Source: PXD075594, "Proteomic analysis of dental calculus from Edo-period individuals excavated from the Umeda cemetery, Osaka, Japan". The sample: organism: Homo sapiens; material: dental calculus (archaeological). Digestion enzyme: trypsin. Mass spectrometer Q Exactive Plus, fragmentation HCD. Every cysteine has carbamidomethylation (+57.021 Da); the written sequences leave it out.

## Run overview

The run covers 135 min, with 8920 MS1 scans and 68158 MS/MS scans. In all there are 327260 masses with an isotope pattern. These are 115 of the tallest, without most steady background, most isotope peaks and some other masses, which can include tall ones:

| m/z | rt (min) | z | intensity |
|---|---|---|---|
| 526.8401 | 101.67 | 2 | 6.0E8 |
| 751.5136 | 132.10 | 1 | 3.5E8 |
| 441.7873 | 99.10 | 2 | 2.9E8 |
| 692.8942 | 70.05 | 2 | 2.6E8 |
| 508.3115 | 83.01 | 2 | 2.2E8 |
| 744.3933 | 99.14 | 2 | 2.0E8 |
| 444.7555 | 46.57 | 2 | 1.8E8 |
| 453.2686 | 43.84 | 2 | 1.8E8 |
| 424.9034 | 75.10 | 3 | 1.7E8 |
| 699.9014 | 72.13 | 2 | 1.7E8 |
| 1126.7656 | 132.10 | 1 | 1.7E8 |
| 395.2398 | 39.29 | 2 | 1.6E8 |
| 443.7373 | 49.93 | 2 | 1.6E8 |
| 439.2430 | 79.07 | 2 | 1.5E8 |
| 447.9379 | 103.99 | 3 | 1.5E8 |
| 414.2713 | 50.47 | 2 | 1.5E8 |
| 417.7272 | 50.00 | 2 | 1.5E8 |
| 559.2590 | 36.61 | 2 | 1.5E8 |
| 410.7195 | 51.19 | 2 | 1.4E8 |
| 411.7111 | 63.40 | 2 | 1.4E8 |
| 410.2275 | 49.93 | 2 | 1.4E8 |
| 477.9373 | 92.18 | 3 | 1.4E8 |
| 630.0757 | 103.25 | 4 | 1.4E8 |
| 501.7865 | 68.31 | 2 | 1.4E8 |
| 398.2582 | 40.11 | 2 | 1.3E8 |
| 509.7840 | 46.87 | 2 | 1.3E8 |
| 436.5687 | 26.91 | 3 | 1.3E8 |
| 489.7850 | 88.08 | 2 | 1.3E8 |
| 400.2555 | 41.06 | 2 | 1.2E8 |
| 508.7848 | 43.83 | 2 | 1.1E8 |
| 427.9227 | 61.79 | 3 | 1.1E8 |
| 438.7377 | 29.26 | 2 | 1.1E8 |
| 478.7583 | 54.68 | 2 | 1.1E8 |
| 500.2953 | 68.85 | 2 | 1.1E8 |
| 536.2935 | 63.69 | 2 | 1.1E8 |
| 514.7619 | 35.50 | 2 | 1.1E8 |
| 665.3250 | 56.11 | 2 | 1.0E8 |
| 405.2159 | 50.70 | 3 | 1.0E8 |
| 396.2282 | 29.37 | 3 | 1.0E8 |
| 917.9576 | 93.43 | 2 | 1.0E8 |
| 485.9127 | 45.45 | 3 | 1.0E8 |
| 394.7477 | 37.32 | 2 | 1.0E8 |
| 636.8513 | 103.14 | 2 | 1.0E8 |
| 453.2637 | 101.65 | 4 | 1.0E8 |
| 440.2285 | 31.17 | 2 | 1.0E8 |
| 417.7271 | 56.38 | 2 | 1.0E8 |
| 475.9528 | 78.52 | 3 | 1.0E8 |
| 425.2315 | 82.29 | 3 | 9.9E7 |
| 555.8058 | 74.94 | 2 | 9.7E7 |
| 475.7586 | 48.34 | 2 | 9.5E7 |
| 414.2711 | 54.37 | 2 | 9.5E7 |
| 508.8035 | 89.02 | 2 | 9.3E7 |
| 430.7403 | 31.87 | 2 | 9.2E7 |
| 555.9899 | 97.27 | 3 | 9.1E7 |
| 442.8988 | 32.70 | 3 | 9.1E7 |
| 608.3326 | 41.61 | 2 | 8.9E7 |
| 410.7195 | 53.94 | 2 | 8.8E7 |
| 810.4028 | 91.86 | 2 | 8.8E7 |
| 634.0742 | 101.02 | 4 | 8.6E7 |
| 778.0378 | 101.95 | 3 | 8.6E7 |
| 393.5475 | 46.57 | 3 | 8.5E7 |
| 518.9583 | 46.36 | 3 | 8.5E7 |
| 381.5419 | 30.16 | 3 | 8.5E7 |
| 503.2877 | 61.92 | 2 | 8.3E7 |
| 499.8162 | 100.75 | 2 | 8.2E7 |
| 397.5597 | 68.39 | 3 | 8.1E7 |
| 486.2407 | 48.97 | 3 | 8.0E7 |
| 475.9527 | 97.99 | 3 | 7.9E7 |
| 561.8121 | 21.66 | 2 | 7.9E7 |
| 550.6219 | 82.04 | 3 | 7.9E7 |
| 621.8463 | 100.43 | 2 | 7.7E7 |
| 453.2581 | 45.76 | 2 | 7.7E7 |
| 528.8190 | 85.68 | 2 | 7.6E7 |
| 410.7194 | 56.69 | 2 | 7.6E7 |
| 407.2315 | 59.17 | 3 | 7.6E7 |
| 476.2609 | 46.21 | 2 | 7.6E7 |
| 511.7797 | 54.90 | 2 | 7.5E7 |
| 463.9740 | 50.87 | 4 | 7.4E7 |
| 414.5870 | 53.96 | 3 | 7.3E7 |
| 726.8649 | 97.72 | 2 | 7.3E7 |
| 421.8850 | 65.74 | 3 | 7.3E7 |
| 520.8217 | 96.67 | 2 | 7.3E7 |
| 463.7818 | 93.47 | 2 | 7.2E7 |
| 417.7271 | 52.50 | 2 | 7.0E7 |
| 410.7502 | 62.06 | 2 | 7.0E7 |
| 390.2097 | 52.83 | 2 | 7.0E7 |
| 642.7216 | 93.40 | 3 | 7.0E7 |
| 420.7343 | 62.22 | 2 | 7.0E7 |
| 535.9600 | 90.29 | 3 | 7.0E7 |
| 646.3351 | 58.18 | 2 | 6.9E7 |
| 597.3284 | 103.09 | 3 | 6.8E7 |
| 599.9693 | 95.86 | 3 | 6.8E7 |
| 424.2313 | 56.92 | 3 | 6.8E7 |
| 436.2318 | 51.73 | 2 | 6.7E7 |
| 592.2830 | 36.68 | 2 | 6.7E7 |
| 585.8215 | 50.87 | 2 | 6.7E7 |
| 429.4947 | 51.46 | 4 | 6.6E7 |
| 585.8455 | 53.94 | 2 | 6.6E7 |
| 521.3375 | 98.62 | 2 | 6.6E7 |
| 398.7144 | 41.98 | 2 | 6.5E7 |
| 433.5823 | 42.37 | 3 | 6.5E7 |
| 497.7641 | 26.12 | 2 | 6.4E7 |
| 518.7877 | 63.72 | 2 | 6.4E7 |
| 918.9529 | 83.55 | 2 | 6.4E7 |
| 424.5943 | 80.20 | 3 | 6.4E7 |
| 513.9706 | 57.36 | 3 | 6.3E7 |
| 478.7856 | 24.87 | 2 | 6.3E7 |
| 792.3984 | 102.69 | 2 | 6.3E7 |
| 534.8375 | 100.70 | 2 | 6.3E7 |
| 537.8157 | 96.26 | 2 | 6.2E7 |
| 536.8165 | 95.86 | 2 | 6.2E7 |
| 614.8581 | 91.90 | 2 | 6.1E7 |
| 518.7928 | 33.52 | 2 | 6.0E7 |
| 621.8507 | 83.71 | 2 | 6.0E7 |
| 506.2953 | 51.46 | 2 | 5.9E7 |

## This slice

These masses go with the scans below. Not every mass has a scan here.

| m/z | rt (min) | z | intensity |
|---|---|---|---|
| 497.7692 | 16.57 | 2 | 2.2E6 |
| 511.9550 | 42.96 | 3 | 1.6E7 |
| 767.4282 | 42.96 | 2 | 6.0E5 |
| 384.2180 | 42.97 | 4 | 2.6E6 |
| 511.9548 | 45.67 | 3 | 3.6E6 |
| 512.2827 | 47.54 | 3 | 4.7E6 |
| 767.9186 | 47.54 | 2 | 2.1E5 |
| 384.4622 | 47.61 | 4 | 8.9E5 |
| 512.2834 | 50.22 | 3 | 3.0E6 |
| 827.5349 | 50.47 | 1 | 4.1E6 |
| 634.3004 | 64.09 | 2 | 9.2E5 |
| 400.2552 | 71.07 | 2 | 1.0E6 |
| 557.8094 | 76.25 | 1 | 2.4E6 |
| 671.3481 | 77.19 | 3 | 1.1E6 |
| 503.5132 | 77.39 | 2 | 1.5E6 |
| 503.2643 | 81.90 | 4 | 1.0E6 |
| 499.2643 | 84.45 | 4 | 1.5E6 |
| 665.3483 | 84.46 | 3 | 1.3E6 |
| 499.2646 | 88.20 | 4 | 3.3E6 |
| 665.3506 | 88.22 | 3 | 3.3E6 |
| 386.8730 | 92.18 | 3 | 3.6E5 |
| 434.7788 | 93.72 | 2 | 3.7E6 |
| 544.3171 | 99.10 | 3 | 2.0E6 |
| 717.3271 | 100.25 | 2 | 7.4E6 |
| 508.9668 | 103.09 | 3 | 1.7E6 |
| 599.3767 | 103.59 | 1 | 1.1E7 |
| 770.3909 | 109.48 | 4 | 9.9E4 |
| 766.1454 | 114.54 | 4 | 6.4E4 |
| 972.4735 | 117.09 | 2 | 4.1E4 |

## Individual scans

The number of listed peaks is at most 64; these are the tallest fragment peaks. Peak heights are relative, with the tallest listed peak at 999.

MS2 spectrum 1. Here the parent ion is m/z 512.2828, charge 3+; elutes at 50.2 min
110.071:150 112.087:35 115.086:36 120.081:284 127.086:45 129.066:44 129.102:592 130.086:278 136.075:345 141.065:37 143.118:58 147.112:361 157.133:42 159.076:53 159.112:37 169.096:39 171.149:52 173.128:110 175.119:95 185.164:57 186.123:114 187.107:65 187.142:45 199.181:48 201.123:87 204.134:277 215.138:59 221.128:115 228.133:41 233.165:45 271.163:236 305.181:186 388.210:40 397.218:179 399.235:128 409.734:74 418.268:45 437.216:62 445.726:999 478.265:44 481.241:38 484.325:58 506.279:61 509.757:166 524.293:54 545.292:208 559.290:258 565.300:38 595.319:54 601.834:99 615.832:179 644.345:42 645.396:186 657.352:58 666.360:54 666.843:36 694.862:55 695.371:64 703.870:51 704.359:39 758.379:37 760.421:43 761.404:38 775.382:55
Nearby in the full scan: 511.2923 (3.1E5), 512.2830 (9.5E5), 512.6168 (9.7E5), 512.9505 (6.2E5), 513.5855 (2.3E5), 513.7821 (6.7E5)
Assignments: 147.112 y_1 | 204.134 y_2 | 305.181 y_3 | 418.268 y_4 | 645.396 y_7 | 760.421 y_8 | 271.163 b_4^2 | 388.210 b_6^2 | 445.726 b_7^2 | 481.241 b_8^2 | 509.757 b_9^2 | 559.290 b_10^2 | 615.832 b_11^2 | 666.360 b_12^2 | 694.862 b_13^2 | 129.102 y_1-18 | 130.086 y_1-17 | 186.123 y_2-18 | 187.107 y_2-17 | 201.123 y_4-17^2 | 127.086 b_2-17^2 | 524.293 b_4-17 | 437.216 b_7-17^2 | 657.352 b_12-18^2 | 506.279 p-18^3 | 129.066 internal AG | 141.065 internal TG-18 | 159.076 internal TG | 187.142 internal LT-28 | 215.138 internal LT | 228.133 internal AGV | 112.087 immonium R-17 | 136.075 immonium Y
Possible sequences:
1. RLRN(deam)AYDAGVLTGK	0.98

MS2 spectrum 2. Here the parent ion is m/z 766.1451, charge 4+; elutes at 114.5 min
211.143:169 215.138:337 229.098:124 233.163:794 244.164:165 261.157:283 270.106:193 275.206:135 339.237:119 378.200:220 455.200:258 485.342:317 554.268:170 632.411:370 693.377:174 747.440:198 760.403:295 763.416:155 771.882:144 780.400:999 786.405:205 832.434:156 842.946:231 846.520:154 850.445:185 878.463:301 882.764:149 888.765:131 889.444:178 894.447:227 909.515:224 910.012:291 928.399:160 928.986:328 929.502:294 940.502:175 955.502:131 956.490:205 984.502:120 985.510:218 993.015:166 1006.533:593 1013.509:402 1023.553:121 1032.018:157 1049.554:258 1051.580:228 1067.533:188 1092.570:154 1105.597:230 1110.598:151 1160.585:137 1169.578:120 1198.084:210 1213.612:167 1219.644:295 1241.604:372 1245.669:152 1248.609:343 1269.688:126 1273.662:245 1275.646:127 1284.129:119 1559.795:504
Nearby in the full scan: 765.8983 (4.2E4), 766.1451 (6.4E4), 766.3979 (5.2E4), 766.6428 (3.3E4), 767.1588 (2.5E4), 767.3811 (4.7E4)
Assignments: 275.206 y_2 | 485.342 y_4 | 632.411 y_5 | 747.440 y_6 | 1006.533 y_8 | 1105.597 y_9 | 1219.644 y_10 | 1559.795 y_13 | 780.400 y_13^2 | 894.447 y_15^2 | 261.157 b_2 | 1110.598 b_11 | 1273.662 b_12 | 771.882 y_13-17^2 | 233.163 a_2 | 1245.669 a_12 | 339.237 internal PIK | 455.200 internal PGWN | 554.268 internal PGWNV
Possible sequences:
1. LFGPGNRAPLSYPMPGWNVCVDFPIKK with an M+1 precursor	0.90

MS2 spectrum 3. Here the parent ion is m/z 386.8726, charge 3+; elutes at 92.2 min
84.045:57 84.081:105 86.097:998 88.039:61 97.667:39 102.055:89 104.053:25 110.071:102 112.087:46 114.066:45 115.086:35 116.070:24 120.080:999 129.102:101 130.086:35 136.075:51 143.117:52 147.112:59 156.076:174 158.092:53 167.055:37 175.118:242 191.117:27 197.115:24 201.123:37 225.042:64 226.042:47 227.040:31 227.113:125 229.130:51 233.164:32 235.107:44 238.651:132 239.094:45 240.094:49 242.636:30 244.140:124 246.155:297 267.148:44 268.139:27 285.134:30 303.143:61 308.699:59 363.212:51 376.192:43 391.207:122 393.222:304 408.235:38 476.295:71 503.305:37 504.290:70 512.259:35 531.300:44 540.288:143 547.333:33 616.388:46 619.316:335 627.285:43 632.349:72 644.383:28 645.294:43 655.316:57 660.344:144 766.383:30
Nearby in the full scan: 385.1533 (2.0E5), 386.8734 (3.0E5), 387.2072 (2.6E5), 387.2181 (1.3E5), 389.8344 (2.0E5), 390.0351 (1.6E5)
Assignments: 175.118 y_1 | 246.155 y_2 | 393.222 y_3 | 197.115 y_3^2 | 540.288 y_4 | 655.316 y_5 | 244.140 b_2 | 391.207 b_3 | 504.290 b_4 | 619.316 b_5 | 766.383 b_6 | 158.092 y_1-17 | 229.130 y_2-17 | 376.192 y_3-17 | 227.113 b_2-17 | 363.212 a_3 | 476.295 a_4 | 86.097 immonium L/I | 88.039 immonium D | 112.087 immonium R-17 | 120.080 immonium F
Possible sequences:
1. SRFIDFFAR	0.99

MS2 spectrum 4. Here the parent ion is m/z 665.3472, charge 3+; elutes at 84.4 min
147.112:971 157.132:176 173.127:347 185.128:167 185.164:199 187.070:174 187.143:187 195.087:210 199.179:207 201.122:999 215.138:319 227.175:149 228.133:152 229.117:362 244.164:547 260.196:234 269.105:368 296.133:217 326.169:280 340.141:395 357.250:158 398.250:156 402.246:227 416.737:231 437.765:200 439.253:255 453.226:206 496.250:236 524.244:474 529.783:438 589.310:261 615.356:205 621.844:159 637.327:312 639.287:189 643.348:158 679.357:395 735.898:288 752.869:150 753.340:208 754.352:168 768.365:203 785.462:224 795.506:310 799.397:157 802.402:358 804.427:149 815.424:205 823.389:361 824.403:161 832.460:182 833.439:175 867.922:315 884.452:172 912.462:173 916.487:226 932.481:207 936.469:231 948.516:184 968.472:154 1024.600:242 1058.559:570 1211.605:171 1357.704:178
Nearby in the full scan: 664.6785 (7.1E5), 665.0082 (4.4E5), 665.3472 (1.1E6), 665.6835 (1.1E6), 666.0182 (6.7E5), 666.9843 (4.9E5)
Assignments: 147.112 y_1 | 260.196 y_2 | 832.460 y_7 | 416.737 y_7^2 | 1058.559 y_9 | 529.783 y_9^2 | 621.844 y_11^2 | 1357.704 y_12 | 679.357 y_12^2 | 735.898 y_13^2 | 804.427 y_14^2 | 589.310 y_16^3 | 229.117 b_2 | 524.244 b_5 | 637.327 b_6 | 823.389 b_8 | 936.469 b_9 | 752.869 b_14^2 | 802.402 b_15^2 | 867.922 b_16^2 | 201.122 a_2 | 496.250 a_5 | 157.132 internal AL-28 | 185.128 internal AL | 187.070 internal DA | 187.143 internal LT-28 | 195.087 internal GH | 215.138 internal LT | 296.133 internal TGH
Possible sequences:
1. DLTGHIDALPEGREVMLK	0.90

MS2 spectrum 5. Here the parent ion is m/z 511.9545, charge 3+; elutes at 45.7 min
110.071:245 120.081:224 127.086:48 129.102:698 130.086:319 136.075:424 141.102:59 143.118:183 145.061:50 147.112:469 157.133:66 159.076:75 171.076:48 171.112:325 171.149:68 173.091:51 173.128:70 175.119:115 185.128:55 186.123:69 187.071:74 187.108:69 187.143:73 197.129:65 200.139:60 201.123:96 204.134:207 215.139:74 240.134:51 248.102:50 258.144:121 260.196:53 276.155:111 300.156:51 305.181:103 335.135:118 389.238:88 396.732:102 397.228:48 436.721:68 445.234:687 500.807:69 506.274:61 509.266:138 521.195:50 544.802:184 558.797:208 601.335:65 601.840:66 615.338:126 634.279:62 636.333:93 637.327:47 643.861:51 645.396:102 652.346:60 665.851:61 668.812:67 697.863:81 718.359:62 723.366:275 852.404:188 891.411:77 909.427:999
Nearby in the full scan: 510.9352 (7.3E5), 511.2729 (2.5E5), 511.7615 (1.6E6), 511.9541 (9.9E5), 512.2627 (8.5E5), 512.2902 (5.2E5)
Compared with scan 1, the neutral mass is about 0.98 Da lighter. Recurring here: that scan's y_1, y_2, y_3 and y_7. Shifted by that mass, divided by the ion's charge: that scan's b_7^2 to 445.234, b_9^2 to 509.266, b_10^2 to 558.797, b_11^2 to 615.338.
Assignments: 147.112 y_1 | 204.134 y_2 | 305.181 y_3 | 645.396 y_7 | 445.234 b_7^2 | 509.266 b_9^2 | 558.797 b_10^2 | 615.338 b_11^2 | 129.102 y_1-18 | 130.086 y_1-17 | 186.123 y_2-18 | 187.108 y_2-17 | 201.123 y_4-17^2 | 127.086 b_2-17^2 | 436.721 b_7-17^2 | 506.274 p-17^3 | 136.075 immonium Y
Possible sequences:
1. RLRNAYDAGVLTGK	0.90

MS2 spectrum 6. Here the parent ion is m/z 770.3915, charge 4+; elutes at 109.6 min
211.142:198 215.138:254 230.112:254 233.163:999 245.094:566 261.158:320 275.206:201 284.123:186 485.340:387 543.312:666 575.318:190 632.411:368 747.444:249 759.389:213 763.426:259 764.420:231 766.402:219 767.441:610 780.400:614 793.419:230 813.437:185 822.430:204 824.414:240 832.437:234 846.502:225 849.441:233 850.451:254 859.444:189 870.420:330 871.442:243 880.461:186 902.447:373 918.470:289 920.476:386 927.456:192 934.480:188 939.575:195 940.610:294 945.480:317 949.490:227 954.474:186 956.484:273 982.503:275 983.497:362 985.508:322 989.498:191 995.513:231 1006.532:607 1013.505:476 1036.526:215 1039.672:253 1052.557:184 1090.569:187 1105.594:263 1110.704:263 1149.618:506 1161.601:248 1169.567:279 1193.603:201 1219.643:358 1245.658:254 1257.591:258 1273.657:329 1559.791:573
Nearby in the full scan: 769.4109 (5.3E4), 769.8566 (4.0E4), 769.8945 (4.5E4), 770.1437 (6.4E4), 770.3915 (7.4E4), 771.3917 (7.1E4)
Assignments: 275.206 y_2 | 485.340 y_4 | 632.411 y_5 | 747.444 y_6 | 846.502 y_7 | 1006.532 y_8 | 1105.594 y_9 | 1219.643 y_10 | 1559.791 y_13 | 780.400 y_13^2 | 902.447 y_15^2 | 261.158 b_2 | 813.437 b_8 | 1273.657 b_12 | 989.498 y_8-17 | 233.163 a_2 | 1245.658 a_12
Possible sequences:
1. LFGPGNRAPLSYPM(ox)PGWNVCVDFPIKK with an M+2 precursor	0.85
2. LFGPGNRAPLSYP(ox)MPGWNVCVDFPIKK with an M+2 precursor	0.10
The fragments leave the site open.

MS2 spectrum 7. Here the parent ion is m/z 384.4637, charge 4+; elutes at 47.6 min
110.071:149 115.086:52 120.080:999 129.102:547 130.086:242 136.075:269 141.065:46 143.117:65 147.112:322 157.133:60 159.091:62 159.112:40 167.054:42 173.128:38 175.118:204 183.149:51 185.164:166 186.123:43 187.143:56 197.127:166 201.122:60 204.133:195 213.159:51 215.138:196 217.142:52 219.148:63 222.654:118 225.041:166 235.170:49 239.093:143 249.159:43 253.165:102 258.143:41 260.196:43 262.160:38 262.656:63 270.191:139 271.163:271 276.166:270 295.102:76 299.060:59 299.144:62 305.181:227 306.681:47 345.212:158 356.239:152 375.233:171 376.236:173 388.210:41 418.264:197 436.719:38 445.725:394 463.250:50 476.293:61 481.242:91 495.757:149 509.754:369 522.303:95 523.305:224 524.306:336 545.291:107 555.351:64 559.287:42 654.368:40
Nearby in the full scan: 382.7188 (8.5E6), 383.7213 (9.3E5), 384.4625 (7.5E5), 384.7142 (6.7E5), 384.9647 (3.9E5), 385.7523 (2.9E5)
Same neutral mass as scan 1, at another charge, but 3 min earlier. Shared peaks include scan 1's b_7^2, b_8^2, b_9^2, b_10^2, y_1, y_2, y_3 and y_4.
Assignments: 147.112 y_1 | 204.133 y_2 | 305.181 y_3 | 418.264 y_4 | 270.191 b_2 | 271.163 b_4^2 | 306.681 b_5^2 | 388.210 b_6^2 | 445.725 b_7^2 | 481.242 b_8^2 | 509.754 b_9^2 | 559.287 b_10^2 | 129.102 y_1-18 | 130.086 y_1-17 | 186.123 y_2-18 | 201.122 y_4-17^2 | 253.165 b_2-17 | 523.305 b_4-18 | 262.160 b_4-18^2 | 436.719 b_7-18^2 | 136.075 immonium Y
Possible sequences:
1. RLRN(deam)AYDAGVLTGK	0.98

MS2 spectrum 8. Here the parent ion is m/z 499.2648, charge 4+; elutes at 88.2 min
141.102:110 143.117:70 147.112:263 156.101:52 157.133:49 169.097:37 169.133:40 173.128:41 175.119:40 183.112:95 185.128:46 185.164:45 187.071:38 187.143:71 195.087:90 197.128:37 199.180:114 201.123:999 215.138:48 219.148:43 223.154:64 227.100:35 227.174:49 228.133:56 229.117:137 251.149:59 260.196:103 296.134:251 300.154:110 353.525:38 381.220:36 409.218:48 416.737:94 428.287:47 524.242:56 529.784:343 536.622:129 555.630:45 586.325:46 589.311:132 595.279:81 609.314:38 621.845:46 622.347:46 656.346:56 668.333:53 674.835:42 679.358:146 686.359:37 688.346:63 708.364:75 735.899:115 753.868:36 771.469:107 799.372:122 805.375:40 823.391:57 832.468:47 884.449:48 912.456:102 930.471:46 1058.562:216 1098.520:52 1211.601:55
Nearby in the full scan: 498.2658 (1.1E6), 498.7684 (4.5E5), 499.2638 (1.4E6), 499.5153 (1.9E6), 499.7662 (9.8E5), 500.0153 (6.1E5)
Same neutral mass as scan 4, in a different charge state, but 4 min later. Recurring here: that scan's y_7, y_7^2, y_9, y_9^2, y_11^2, y_12^2, y_13^2 and y_16^3.
Assignments: 147.112 y_1 | 260.196 y_2 | 832.468 y_7 | 416.737 y_7^2 | 1058.562 y_9 | 529.784 y_9^2 | 353.525 y_9^3 | 586.325 y_10^2 | 621.845 y_11^2 | 679.358 y_12^2 | 735.899 y_13^2 | 536.622 y_14^3 | 555.630 y_15^3 | 589.311 y_16^3 | 229.117 b_2 | 524.242 b_5 | 823.391 b_8 | 688.346 b_13^2 | 805.375 b_8-18 | 201.123 a_2 | 157.133 internal AL-28 | 185.128 internal AL | 187.071 internal DA | 187.143 internal LT-28 | 195.087 internal GH | 197.128 internal LT-18 | 215.138 internal LT | 223.154 internal HI-28 | 227.100 internal PE | 251.149 internal HI | 296.134 internal TGH | 300.154 internal IDA | 409.218 internal LTGH | 668.333 internal PEGREV | 622.347 y_11^2 M+1
Possible sequences:
1. DLTGHIDALPEGREVMLK	0.99

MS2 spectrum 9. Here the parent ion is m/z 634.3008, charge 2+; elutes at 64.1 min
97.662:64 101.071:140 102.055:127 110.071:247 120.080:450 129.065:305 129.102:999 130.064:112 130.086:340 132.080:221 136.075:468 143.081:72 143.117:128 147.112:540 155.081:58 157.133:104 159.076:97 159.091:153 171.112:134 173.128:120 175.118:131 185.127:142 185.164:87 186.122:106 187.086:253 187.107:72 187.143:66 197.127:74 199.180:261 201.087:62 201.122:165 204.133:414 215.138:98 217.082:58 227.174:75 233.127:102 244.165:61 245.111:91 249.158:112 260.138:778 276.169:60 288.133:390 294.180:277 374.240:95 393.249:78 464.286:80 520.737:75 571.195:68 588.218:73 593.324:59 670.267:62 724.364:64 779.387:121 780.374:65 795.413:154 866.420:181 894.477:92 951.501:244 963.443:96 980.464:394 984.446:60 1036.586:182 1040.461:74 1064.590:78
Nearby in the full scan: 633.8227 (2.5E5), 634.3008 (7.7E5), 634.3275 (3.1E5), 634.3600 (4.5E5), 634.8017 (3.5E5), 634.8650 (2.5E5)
Assignments: 147.112 y_1 | 294.180 y_2 | 393.249 y_3 | 464.286 y_4 | 593.324 y_5 | 779.387 y_7 | 866.420 y_8 | 980.464 y_9 | 288.133 b_2 | 129.102 y_1-18 | 130.086 y_1-17 | 276.169 y_2-18 | 963.443 y_9-17 | 260.138 a_2 | 102.055 immonium E | 120.080 immonium F | 159.091 immonium W
Possible sequences:
1. TWNSGEEAVFK	0.99
Likely interfering peptide: RTFVYGAVGIGK, charge 2, m/z 634.36; its peaks: 204.133 y_2 | 374.240 y_4 | 795.413 b_7 | 894.477 b_8 | 951.501 b_9 | 1064.590 b_10

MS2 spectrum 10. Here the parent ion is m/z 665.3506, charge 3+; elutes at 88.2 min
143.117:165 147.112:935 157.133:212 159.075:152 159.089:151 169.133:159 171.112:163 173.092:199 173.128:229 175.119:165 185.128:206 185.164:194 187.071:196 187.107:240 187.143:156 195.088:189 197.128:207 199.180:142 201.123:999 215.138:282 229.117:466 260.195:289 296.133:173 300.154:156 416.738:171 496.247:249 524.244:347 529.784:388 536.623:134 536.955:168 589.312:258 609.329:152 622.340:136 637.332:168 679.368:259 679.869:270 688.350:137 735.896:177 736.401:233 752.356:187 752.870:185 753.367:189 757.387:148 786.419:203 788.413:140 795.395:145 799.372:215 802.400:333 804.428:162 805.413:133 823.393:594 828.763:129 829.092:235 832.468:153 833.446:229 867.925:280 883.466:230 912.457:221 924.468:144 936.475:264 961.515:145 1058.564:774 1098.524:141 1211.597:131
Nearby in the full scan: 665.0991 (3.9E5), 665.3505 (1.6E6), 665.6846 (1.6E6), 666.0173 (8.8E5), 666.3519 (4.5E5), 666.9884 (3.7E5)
The same neutral mass as scan 8, at another charge and at about the same time. Shared peaks include that scan's y_1, y_2, y_7, y_7^2, y_9, y_9^2, y_13^2 and y_16^3.
Assignments: 147.112 y_1 | 260.195 y_2 | 832.468 y_7 | 416.738 y_7^2 | 961.515 y_8 | 1058.564 y_9 | 529.784 y_9^2 | 735.896 y_13^2 | 804.428 y_14^2 | 883.466 y_16^2 | 589.312 y_16^3 | 229.117 b_2 | 524.244 b_5 | 637.332 b_6 | 752.356 b_7 | 823.393 b_8 | 936.475 b_9 | 688.350 b_13^2 | 752.870 b_14^2 | 802.400 b_15^2 | 867.925 b_16^2 | 924.468 b_17^2 | 201.123 a_2 | 496.247 a_5 | 795.395 a_8 | 157.133 internal AL-28 | 159.075 internal TG | 185.128 internal AL | 187.071 internal DA | 187.143 internal LT-28 | 195.088 internal GH | 197.128 internal LT-18 | 215.138 internal LT | 296.133 internal TGH | 300.154 internal IDA | 736.401 y_13^2 M+1 | 753.367 b_14^2 M+1
Possible sequences:
1. DLTGHIDALPEGREVMLK	0.99

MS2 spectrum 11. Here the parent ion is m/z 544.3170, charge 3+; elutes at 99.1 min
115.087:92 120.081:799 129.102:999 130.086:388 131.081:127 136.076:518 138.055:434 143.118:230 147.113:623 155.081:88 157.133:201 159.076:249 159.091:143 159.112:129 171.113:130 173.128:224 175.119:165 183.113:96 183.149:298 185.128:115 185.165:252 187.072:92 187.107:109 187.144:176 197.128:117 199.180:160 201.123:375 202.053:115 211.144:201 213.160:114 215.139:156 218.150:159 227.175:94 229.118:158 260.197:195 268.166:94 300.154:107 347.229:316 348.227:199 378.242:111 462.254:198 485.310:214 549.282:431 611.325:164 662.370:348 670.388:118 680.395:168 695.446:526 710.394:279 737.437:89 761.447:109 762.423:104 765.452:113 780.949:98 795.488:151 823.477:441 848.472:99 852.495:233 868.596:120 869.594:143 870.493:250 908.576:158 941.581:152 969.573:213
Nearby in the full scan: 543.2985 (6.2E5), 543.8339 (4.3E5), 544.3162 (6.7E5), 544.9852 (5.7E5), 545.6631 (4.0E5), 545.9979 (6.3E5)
Assignments: 147.113 y_1 | 260.197 y_2 | 347.229 y_3 | 462.254 y_4 | 549.282 y_5 | 662.370 y_6 | 761.447 y_7 | 848.472 y_8 | 680.395 y_12^2 | 765.452 y_14^2 | 159.076 b_2 | 670.388 b_6 | 969.573 b_9 | 129.102 y_1-18 | 130.086 y_1-17 | 852.495 b_8-18 | 131.081 a_2 | 941.581 a_9
Possible sequences:
1. TGLIRELSVLSDSLK	0.99

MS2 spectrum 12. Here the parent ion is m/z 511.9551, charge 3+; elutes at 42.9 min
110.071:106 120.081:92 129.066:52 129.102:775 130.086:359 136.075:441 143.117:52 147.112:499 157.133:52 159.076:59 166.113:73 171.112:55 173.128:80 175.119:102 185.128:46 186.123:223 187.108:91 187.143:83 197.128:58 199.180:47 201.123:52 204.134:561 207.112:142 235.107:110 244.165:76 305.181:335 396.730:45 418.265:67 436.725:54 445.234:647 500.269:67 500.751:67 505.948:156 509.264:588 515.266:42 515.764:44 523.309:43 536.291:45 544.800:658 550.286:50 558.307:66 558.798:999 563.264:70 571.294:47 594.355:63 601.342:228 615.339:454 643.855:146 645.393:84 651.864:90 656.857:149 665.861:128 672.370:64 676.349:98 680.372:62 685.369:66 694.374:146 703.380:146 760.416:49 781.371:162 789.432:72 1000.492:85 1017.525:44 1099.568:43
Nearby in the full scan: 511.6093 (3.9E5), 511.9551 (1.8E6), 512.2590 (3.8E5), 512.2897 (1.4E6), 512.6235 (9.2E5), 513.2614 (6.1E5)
The same precursor as scan 5, but 3 min earlier. Recurring here: scan 5's b_7^2, b_9^2, b_10^2, b_11^2, y_1, y_2, y_3 and y_7.
Assignments: 147.112 y_1 | 204.134 y_2 | 305.181 y_3 | 418.265 y_4 | 645.393 y_7 | 760.416 y_8 | 445.234 b_7^2 | 1017.525 b_9 | 509.264 b_9^2 | 558.798 b_10^2 | 615.339 b_11^2 | 665.861 b_12^2 | 694.374 b_13^2 | 129.102 y_1-18 | 130.086 y_1-17 | 186.123 y_2-18 | 187.108 y_2-17 | 201.123 y_4-17^2 | 680.372 y_13-18^2 | 523.309 b_4-17 | 436.725 b_7-17^2 | 1000.492 b_9-17 | 500.751 b_9-17^2 | 1099.568 b_10-17 | 550.286 b_10-17^2 | 656.857 b_12-18^2 | 685.369 b_13-18^2 | 505.948 p-18^3 | 129.066 internal AG | 159.076 internal TG | 207.112 internal AY-28 | 235.107 internal AY | 136.075 immonium Y
Possible sequences:
1. RLRNAYDAGVLTGK	0.99

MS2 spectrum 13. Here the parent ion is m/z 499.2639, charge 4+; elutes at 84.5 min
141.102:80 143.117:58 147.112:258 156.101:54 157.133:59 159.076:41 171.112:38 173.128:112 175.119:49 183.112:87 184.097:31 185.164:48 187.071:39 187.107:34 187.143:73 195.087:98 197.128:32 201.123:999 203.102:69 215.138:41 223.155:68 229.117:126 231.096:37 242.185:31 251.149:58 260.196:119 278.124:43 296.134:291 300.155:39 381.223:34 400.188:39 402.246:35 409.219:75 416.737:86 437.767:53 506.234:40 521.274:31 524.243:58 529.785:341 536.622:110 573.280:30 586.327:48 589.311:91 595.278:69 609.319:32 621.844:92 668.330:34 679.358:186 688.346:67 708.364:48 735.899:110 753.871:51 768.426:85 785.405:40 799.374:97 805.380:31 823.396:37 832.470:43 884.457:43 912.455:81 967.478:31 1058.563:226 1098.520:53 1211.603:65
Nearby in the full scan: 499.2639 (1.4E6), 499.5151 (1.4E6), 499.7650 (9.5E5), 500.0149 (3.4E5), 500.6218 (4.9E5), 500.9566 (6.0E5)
Same neutral mass as scan 10, at another charge, but 4 min earlier. Shared peaks include scan 10's y_1, y_2, y_7, y_7^2, y_9, y_9^2, y_13^2 and y_16^3.
Assignments: 147.112 y_1 | 260.196 y_2 | 832.470 y_7 | 416.737 y_7^2 | 1058.563 y_9 | 529.785 y_9^2 | 586.327 y_10^2 | 621.844 y_11^2 | 679.358 y_12^2 | 735.899 y_13^2 | 536.622 y_14^3 | 589.311 y_16^3 | 229.117 b_2 | 524.243 b_5 | 823.396 b_8 | 688.346 b_13^2 | 242.185 y_2-18 | 521.274 y_9-17^2 | 506.234 b_5-18 | 805.380 b_8-18 | 201.123 a_2 | 159.076 internal TG | 187.071 internal DA | 187.143 internal LT-28 | 195.087 internal GH | 197.128 internal LT-18 | 215.138 internal LT | 223.155 internal HI-28 | 251.149 internal HI | 278.124 internal TGH-18 | 296.134 internal TGH | 300.155 internal IDA | 409.219 internal LTGH | 668.330 internal PEGREV
Possible sequences:
1. DLTGHIDALPEGREVMLK	0.99

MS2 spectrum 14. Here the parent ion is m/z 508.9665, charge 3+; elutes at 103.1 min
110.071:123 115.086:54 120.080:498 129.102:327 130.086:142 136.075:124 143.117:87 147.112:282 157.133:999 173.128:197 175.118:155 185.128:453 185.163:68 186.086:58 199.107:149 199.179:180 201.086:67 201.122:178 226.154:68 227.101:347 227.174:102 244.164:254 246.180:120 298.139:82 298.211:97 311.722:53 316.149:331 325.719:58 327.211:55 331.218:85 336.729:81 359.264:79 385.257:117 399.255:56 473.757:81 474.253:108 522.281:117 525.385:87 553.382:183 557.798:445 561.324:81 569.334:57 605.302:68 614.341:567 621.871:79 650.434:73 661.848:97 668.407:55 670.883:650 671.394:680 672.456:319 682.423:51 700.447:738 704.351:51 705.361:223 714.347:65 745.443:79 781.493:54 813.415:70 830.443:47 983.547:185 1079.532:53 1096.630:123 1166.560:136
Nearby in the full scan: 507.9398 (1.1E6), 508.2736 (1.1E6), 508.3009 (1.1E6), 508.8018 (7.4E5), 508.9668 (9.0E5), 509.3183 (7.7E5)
Assignments: 175.118 y_1 | 331.218 y_2 | 830.443 y_7 | 522.281 y_9^2 | 557.798 y_10^2 | 614.341 y_11^2 | 670.883 y_12^2 | 185.128 b_2 | 298.211 b_3 | 714.347 y_6-17 | 813.415 y_7-17 | 157.133 a_2
Possible sequences:
1. ALLLANVVEAAERR	0.99

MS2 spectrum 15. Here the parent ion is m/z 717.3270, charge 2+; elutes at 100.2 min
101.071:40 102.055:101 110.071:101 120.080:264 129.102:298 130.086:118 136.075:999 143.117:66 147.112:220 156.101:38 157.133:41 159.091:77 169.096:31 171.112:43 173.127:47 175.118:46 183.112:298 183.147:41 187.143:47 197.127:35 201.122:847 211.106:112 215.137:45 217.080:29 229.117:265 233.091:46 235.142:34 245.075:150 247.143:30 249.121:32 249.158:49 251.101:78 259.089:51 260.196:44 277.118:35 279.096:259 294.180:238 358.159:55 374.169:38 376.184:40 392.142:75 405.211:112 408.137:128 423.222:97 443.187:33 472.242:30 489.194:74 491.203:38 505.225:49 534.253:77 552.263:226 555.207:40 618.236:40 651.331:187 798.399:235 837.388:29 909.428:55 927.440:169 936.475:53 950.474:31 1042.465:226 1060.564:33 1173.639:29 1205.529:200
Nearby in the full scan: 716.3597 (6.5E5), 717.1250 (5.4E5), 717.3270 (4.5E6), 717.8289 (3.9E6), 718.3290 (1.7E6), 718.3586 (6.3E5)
Assignments: 147.112 y_1 | 294.180 y_2 | 423.222 y_3 | 552.263 y_4 | 651.331 y_5 | 798.399 y_6 | 927.440 y_7 | 1042.465 y_8 | 1205.529 y_9 | 229.117 b_2 | 129.102 y_1-18 | 130.086 y_1-17 | 405.211 y_3-18 | 534.253 y_4-18 | 909.428 y_7-18 | 211.106 b_2-18 | 374.169 b_3-18 | 489.194 b_4-18 | 618.236 b_5-18 | 102.055 a_1 | 201.122 a_2 | 217.080 internal DE-28 | 245.075 internal DE | 247.143 internal FV | 249.121 internal EF-28 | 251.101 internal YD-28 | 259.089 internal EE | 277.118 internal EF | 279.096 internal YD | 358.159 internal VEE | 376.184 internal EFV | 392.142 internal DEF | 408.137 internal YDE | 505.225 internal EFVE | 555.207 internal YDEF | 120.080 immonium F | 136.075 immonium Y
Possible sequences:
1. EVYDEFVEEFK	0.99

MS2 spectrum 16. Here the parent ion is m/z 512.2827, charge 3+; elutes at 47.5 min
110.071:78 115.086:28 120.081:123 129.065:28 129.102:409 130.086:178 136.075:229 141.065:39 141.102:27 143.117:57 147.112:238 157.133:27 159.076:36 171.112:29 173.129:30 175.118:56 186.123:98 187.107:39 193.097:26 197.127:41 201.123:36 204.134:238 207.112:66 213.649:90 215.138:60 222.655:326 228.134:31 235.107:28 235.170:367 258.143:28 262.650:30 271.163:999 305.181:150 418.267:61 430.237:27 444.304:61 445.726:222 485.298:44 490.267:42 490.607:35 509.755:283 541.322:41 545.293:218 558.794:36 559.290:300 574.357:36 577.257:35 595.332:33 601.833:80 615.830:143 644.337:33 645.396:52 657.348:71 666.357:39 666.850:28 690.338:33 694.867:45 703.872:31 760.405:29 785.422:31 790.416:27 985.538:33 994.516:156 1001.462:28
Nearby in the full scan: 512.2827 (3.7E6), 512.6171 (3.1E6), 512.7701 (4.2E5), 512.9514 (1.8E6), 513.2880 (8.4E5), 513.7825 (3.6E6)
The same precursor as scan 1, but 3 min earlier. Recurring here: that scan's b_11^2, b_12^2, b_13^2, y_1, y_2, y_3, y_4 and y_7.
Assignments: 147.112 y_1 | 204.134 y_2 | 305.181 y_3 | 418.267 y_4 | 574.357 y_6 | 645.396 y_7 | 994.516 y_10 | 213.649 b_3^2 | 541.322 b_4 | 271.163 b_4^2 | 445.726 b_7^2 | 509.755 b_9^2 | 559.290 b_10^2 | 615.830 b_11^2 | 666.357 b_12^2 | 694.867 b_13^2 | 129.102 y_1-18 | 130.086 y_1-17 | 186.123 y_2-18 | 187.107 y_2-17 | 201.123 y_4-17^2 | 262.650 b_4-17^2 | 595.332 b_5-17 | 657.348 b_12-18^2 | 129.065 internal AG | 141.065 internal TG-18 | 159.076 internal TG | 197.127 internal LT-18 | 207.112 internal AY-28 | 215.138 internal LT | 228.134 internal AGV | 235.107 internal AY | 136.075 immonium Y
Possible sequences:
1. RLRN(deam)AYDAGVLTGK	0.99

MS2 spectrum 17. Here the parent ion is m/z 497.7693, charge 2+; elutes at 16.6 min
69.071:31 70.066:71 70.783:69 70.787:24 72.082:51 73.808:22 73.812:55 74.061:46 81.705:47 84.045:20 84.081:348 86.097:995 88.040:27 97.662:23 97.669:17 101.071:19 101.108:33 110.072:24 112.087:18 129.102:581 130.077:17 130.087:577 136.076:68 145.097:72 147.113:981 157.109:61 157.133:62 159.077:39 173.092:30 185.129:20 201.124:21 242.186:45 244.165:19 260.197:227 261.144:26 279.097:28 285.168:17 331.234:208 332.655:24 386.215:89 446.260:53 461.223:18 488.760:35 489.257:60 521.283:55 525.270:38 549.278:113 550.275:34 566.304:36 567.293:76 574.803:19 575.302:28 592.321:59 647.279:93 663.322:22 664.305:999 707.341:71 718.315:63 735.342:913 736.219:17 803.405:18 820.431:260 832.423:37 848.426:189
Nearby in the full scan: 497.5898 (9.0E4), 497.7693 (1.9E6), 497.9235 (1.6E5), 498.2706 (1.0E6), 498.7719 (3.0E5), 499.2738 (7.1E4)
Assignments: 147.113 y_1 | 260.197 y_2 | 331.234 y_3 | 446.260 y_4 | 285.168 b_3 | 386.215 b_4 | 549.278 b_5 | 664.305 b_6 | 332.655 b_6^2 | 735.342 b_7 | 848.426 b_8 | 129.102 y_1-18 | 130.087 y_1-17 | 242.186 y_2-18 | 647.279 b_6-17 | 718.315 b_7-17 | 521.283 a_5 | 820.431 a_8 | 488.760 p-18^2 | 489.257 p-17^2 | 145.097 internal AT-28 | 157.133 internal AI-28 | 173.092 internal AT | 185.129 internal AI | 279.097 internal YD | 74.061 immonium T | 84.081 immonium K-17 | 86.097 immonium L/I | 88.040 immonium D | 101.108 immonium K | 112.087 immonium R-17 | 136.076 immonium Y
Possible sequences:
1. RGATYDAIK	0.99

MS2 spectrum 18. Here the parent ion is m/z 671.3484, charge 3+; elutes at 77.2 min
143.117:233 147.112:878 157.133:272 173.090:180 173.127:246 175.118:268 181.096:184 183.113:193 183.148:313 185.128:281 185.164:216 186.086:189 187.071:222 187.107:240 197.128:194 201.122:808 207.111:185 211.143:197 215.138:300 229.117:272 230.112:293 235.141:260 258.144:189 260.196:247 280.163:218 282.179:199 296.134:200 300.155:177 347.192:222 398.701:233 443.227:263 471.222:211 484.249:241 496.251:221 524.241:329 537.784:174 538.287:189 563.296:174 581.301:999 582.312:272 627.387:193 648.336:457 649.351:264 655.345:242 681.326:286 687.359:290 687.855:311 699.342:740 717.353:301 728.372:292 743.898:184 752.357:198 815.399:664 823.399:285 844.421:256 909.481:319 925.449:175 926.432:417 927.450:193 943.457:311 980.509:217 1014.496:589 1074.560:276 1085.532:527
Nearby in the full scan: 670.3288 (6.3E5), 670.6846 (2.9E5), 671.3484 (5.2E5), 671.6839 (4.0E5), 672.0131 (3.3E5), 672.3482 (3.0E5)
Assignments: 147.112 y_1 | 260.196 y_2 | 1074.560 y_9 | 537.784 y_9^2 | 687.359 y_12^2 | 743.898 y_13^2 | 229.117 b_2 | 524.241 b_5 | 752.357 b_7 | 823.399 b_8 | 201.122 a_2 | 496.251 a_5 | 649.351 p-64^3 | 282.179 internal ALP | 296.134 internal TGH | 300.155 internal IDA | 538.287 y_9^2 M+1 | 687.855 y_12^2 M+1
Possible sequences:
1. DLTGHIDALPEGREVM(ox)LK with an M+2 precursor	0.70
2. DLTGHIDALP(ox)EGREVMLK with an M+2 precursor	0.05
The fragments leave the site open.

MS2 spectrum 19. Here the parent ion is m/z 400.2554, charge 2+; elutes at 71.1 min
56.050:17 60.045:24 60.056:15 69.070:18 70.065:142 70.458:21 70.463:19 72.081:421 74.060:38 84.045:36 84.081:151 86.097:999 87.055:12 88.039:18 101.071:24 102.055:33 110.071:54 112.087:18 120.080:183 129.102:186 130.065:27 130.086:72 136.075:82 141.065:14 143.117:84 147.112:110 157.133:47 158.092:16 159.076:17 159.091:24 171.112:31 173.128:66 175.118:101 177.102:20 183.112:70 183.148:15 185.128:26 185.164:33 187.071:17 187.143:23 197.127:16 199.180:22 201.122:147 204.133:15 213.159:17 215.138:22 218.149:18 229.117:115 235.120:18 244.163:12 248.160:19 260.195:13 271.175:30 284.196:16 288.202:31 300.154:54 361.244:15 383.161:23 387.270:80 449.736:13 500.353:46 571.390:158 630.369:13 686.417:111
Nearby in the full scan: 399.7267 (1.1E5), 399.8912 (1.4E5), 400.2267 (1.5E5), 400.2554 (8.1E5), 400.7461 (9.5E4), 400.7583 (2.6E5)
Assignments: 175.118 y_1 | 288.202 y_2 | 387.270 y_3 | 500.353 y_4 | 571.390 y_5 | 686.417 y_6 | 229.117 b_2 | 300.154 b_3 | 158.092 y_1-17 | 271.175 y_2-17 | 201.122 a_2 | 157.133 internal AL-28 | 159.076 internal DA-28 | 185.128 internal AL | 185.164 internal LV-28 | 187.071 internal DA | 213.159 internal LV | 284.196 internal ALV | 72.081 immonium V | 86.097 immonium L/I | 88.039 immonium D | 112.087 immonium R-17
Possible sequences:
1. LDALVLR	0.90

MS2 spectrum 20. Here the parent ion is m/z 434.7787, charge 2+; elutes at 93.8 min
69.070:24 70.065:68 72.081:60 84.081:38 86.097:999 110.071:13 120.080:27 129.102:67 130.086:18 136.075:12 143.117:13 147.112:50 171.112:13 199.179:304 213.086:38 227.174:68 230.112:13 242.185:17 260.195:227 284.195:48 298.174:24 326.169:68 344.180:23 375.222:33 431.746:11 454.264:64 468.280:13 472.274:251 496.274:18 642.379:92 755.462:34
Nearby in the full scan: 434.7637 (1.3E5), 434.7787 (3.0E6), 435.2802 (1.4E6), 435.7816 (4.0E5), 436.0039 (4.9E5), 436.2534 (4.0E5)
Assignments: 147.112 y_1 | 260.195 y_2 | 375.222 y_3 | 472.274 y_4 | 642.379 y_6 | 755.462 y_7 | 227.174 b_2 | 284.195 b_3 | 129.102 y_1-18 | 130.086 y_1-17 | 242.185 y_2-18 | 454.264 y_4-18 | 199.179 a_2 | 143.117 internal LG-28 | 171.112 internal LG | 213.086 internal PD | 326.169 internal LPD | 70.065 immonium P | 84.081 immonium K-17 | 86.097 immonium L/I
Possible sequences:
1. ILGLPDLK	0.99

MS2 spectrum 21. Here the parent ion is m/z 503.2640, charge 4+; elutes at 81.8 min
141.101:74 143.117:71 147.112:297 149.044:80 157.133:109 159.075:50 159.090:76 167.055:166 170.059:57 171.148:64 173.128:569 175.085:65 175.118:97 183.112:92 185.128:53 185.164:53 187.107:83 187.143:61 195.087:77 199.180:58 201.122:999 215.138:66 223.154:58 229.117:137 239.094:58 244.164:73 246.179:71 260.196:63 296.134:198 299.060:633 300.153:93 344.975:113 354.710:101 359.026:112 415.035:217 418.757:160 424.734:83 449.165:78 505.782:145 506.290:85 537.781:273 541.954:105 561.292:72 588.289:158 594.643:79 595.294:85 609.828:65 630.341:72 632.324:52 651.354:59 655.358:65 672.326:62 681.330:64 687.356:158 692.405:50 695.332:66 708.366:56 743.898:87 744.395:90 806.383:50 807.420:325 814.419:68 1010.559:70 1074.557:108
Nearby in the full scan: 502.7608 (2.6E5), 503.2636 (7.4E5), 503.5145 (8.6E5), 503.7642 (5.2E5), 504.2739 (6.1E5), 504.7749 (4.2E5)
Against scan 8, this peptide measures about 16.00 Da heavier. Recurring here: that scan's b_2, y_1 and y_2. Shifted by that mass, divided by the ion's charge: that scan's y_7^2 to 424.734, y_9 to 1074.557, y_9^2 to 537.781, y_12^2 to 687.356, y_13^2 to 743.898.
Assignments: 147.112 y_1 | 260.196 y_2 | 424.734 y_7^2 | 1074.557 y_9 | 537.781 y_9^2 | 687.356 y_12^2 | 743.898 y_13^2 | 541.954 y_14^3 | 594.643 y_16^3 | 229.117 b_2 | 1010.559 y_9-64 | 505.782 y_9-64^2 | 655.358 y_12-64^2 | 201.122 a_2 | 296.134 internal TGH | 300.153 internal IDA | 744.395 y_13^2 M+1
Possible sequences:
1. DLTGHIDALPEGREVM(ox)LK	0.90

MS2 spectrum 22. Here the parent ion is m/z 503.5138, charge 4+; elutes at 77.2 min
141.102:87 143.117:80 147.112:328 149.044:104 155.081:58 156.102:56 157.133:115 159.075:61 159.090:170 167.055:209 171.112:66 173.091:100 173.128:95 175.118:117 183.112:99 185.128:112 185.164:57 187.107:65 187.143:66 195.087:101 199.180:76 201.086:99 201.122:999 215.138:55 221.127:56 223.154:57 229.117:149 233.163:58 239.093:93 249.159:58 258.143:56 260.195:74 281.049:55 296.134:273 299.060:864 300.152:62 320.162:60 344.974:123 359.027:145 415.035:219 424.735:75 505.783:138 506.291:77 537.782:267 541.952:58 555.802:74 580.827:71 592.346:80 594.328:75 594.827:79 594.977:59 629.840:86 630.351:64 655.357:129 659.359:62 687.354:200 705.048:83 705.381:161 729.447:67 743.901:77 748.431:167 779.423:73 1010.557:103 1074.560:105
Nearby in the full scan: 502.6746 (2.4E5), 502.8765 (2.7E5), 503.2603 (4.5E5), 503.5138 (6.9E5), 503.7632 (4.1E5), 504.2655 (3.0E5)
Assignments: 147.112 y_1 | 260.195 y_2 | 424.735 y_7^2 | 1074.560 y_9 | 537.782 y_9^2 | 594.328 y_10^2 | 629.840 y_11^2 | 687.354 y_12^2 | 743.901 y_13^2 | 541.952 y_14^3 | 229.117 b_2 | 1010.557 y_9-64 | 505.783 y_9-64^2 | 655.357 y_12-64^2 | 201.122 a_2 | 296.134 internal TGH | 300.152 internal IDA | 594.827 y_10^2 M+1
Possible sequences:
1. DLTGHIDALPEGREVM(ox)LK with an M+1 precursor	0.98

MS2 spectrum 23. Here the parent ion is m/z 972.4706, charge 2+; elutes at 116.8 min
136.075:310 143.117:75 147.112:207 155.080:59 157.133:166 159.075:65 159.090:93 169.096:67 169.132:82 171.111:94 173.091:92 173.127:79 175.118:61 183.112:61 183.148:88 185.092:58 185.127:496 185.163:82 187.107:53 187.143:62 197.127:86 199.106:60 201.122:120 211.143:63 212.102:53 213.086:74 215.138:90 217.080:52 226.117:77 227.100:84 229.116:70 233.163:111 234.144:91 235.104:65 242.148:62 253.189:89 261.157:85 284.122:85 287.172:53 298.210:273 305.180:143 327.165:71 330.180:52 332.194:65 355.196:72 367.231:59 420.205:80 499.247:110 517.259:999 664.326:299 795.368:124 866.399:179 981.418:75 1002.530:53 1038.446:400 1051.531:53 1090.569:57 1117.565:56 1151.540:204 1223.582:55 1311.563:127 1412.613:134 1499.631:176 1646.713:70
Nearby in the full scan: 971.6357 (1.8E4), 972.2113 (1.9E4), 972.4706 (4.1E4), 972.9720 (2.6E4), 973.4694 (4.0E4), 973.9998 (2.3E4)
Assignments: 147.112 y_1 | 234.144 y_2 | 305.180 y_3 | 420.205 y_4 | 517.259 y_5 | 664.326 y_6 | 795.368 y_7 | 866.399 y_8 | 981.418 y_9 | 1038.446 y_10 | 1151.540 y_11 | 1311.563 y_12 | 1412.613 y_13 | 1499.631 y_14 | 1646.713 y_15 | 185.127 b_2 | 298.210 b_3 | 287.172 y_3-18 | 499.247 y_5-18 | 157.133 a_2 | 143.117 internal IG-28 | 159.075 internal AS | 171.111 internal IG | 185.092 internal PD-28 | 213.086 internal PD | 233.163 internal LF-28 | 261.157 internal LF | 284.122 internal PDA | 332.194 internal ALF
Possible sequences:
1. IALFSTCIGDAMFPDASK	0.90

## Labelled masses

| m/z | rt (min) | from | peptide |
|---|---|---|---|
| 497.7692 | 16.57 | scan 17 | RGATYDAIK |
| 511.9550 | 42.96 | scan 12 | RLRNAYDAGVLTGK |
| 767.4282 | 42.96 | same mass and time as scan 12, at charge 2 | RLRNAYDAGVLTGK |
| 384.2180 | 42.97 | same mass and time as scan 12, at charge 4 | RLRNAYDAGVLTGK |
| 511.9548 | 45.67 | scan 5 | RLRNAYDAGVLTGK |
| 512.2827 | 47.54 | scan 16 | RLRN(deam)AYDAGVLTGK |
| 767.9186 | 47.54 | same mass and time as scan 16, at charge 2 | RLRN(deam)AYDAGVLTGK |
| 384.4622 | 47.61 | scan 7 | RLRN(deam)AYDAGVLTGK |
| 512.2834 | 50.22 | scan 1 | RLRN(deam)AYDAGVLTGK |
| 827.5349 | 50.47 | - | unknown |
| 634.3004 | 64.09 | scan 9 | TWNSGEEAVFK |
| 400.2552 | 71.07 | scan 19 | LDALVLR |
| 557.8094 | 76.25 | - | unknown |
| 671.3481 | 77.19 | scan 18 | DLTGHIDALPEGREVM(ox)LK with an M+2 precursor (uncertain) |
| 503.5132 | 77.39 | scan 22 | DLTGHIDALPEGREVM(ox)LK with an M+1 precursor |
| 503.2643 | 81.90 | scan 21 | DLTGHIDALPEGREVM(ox)LK |
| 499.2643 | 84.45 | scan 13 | DLTGHIDALPEGREVMLK |
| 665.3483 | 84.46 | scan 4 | DLTGHIDALPEGREVMLK |
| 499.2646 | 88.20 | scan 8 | DLTGHIDALPEGREVMLK |
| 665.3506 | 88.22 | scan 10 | DLTGHIDALPEGREVMLK |
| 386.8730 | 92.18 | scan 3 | SRFIDFFAR |
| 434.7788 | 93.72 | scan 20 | ILGLPDLK |
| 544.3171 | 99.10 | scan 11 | TGLIRELSVLSDSLK |
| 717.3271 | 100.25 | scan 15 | EVYDEFVEEFK |
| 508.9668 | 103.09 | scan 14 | ALLLANVVEAAERR |
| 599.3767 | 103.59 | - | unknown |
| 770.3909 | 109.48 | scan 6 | LFGPGNRAPLSYPM(ox)PGWNVCVDFPIKK with an M+2 precursor (site uncertain) |
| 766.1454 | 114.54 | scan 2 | LFGPGNRAPLSYPMPGWNVCVDFPIKK with an M+1 precursor |
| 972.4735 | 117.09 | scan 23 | IALFSTCIGDAMFPDASK |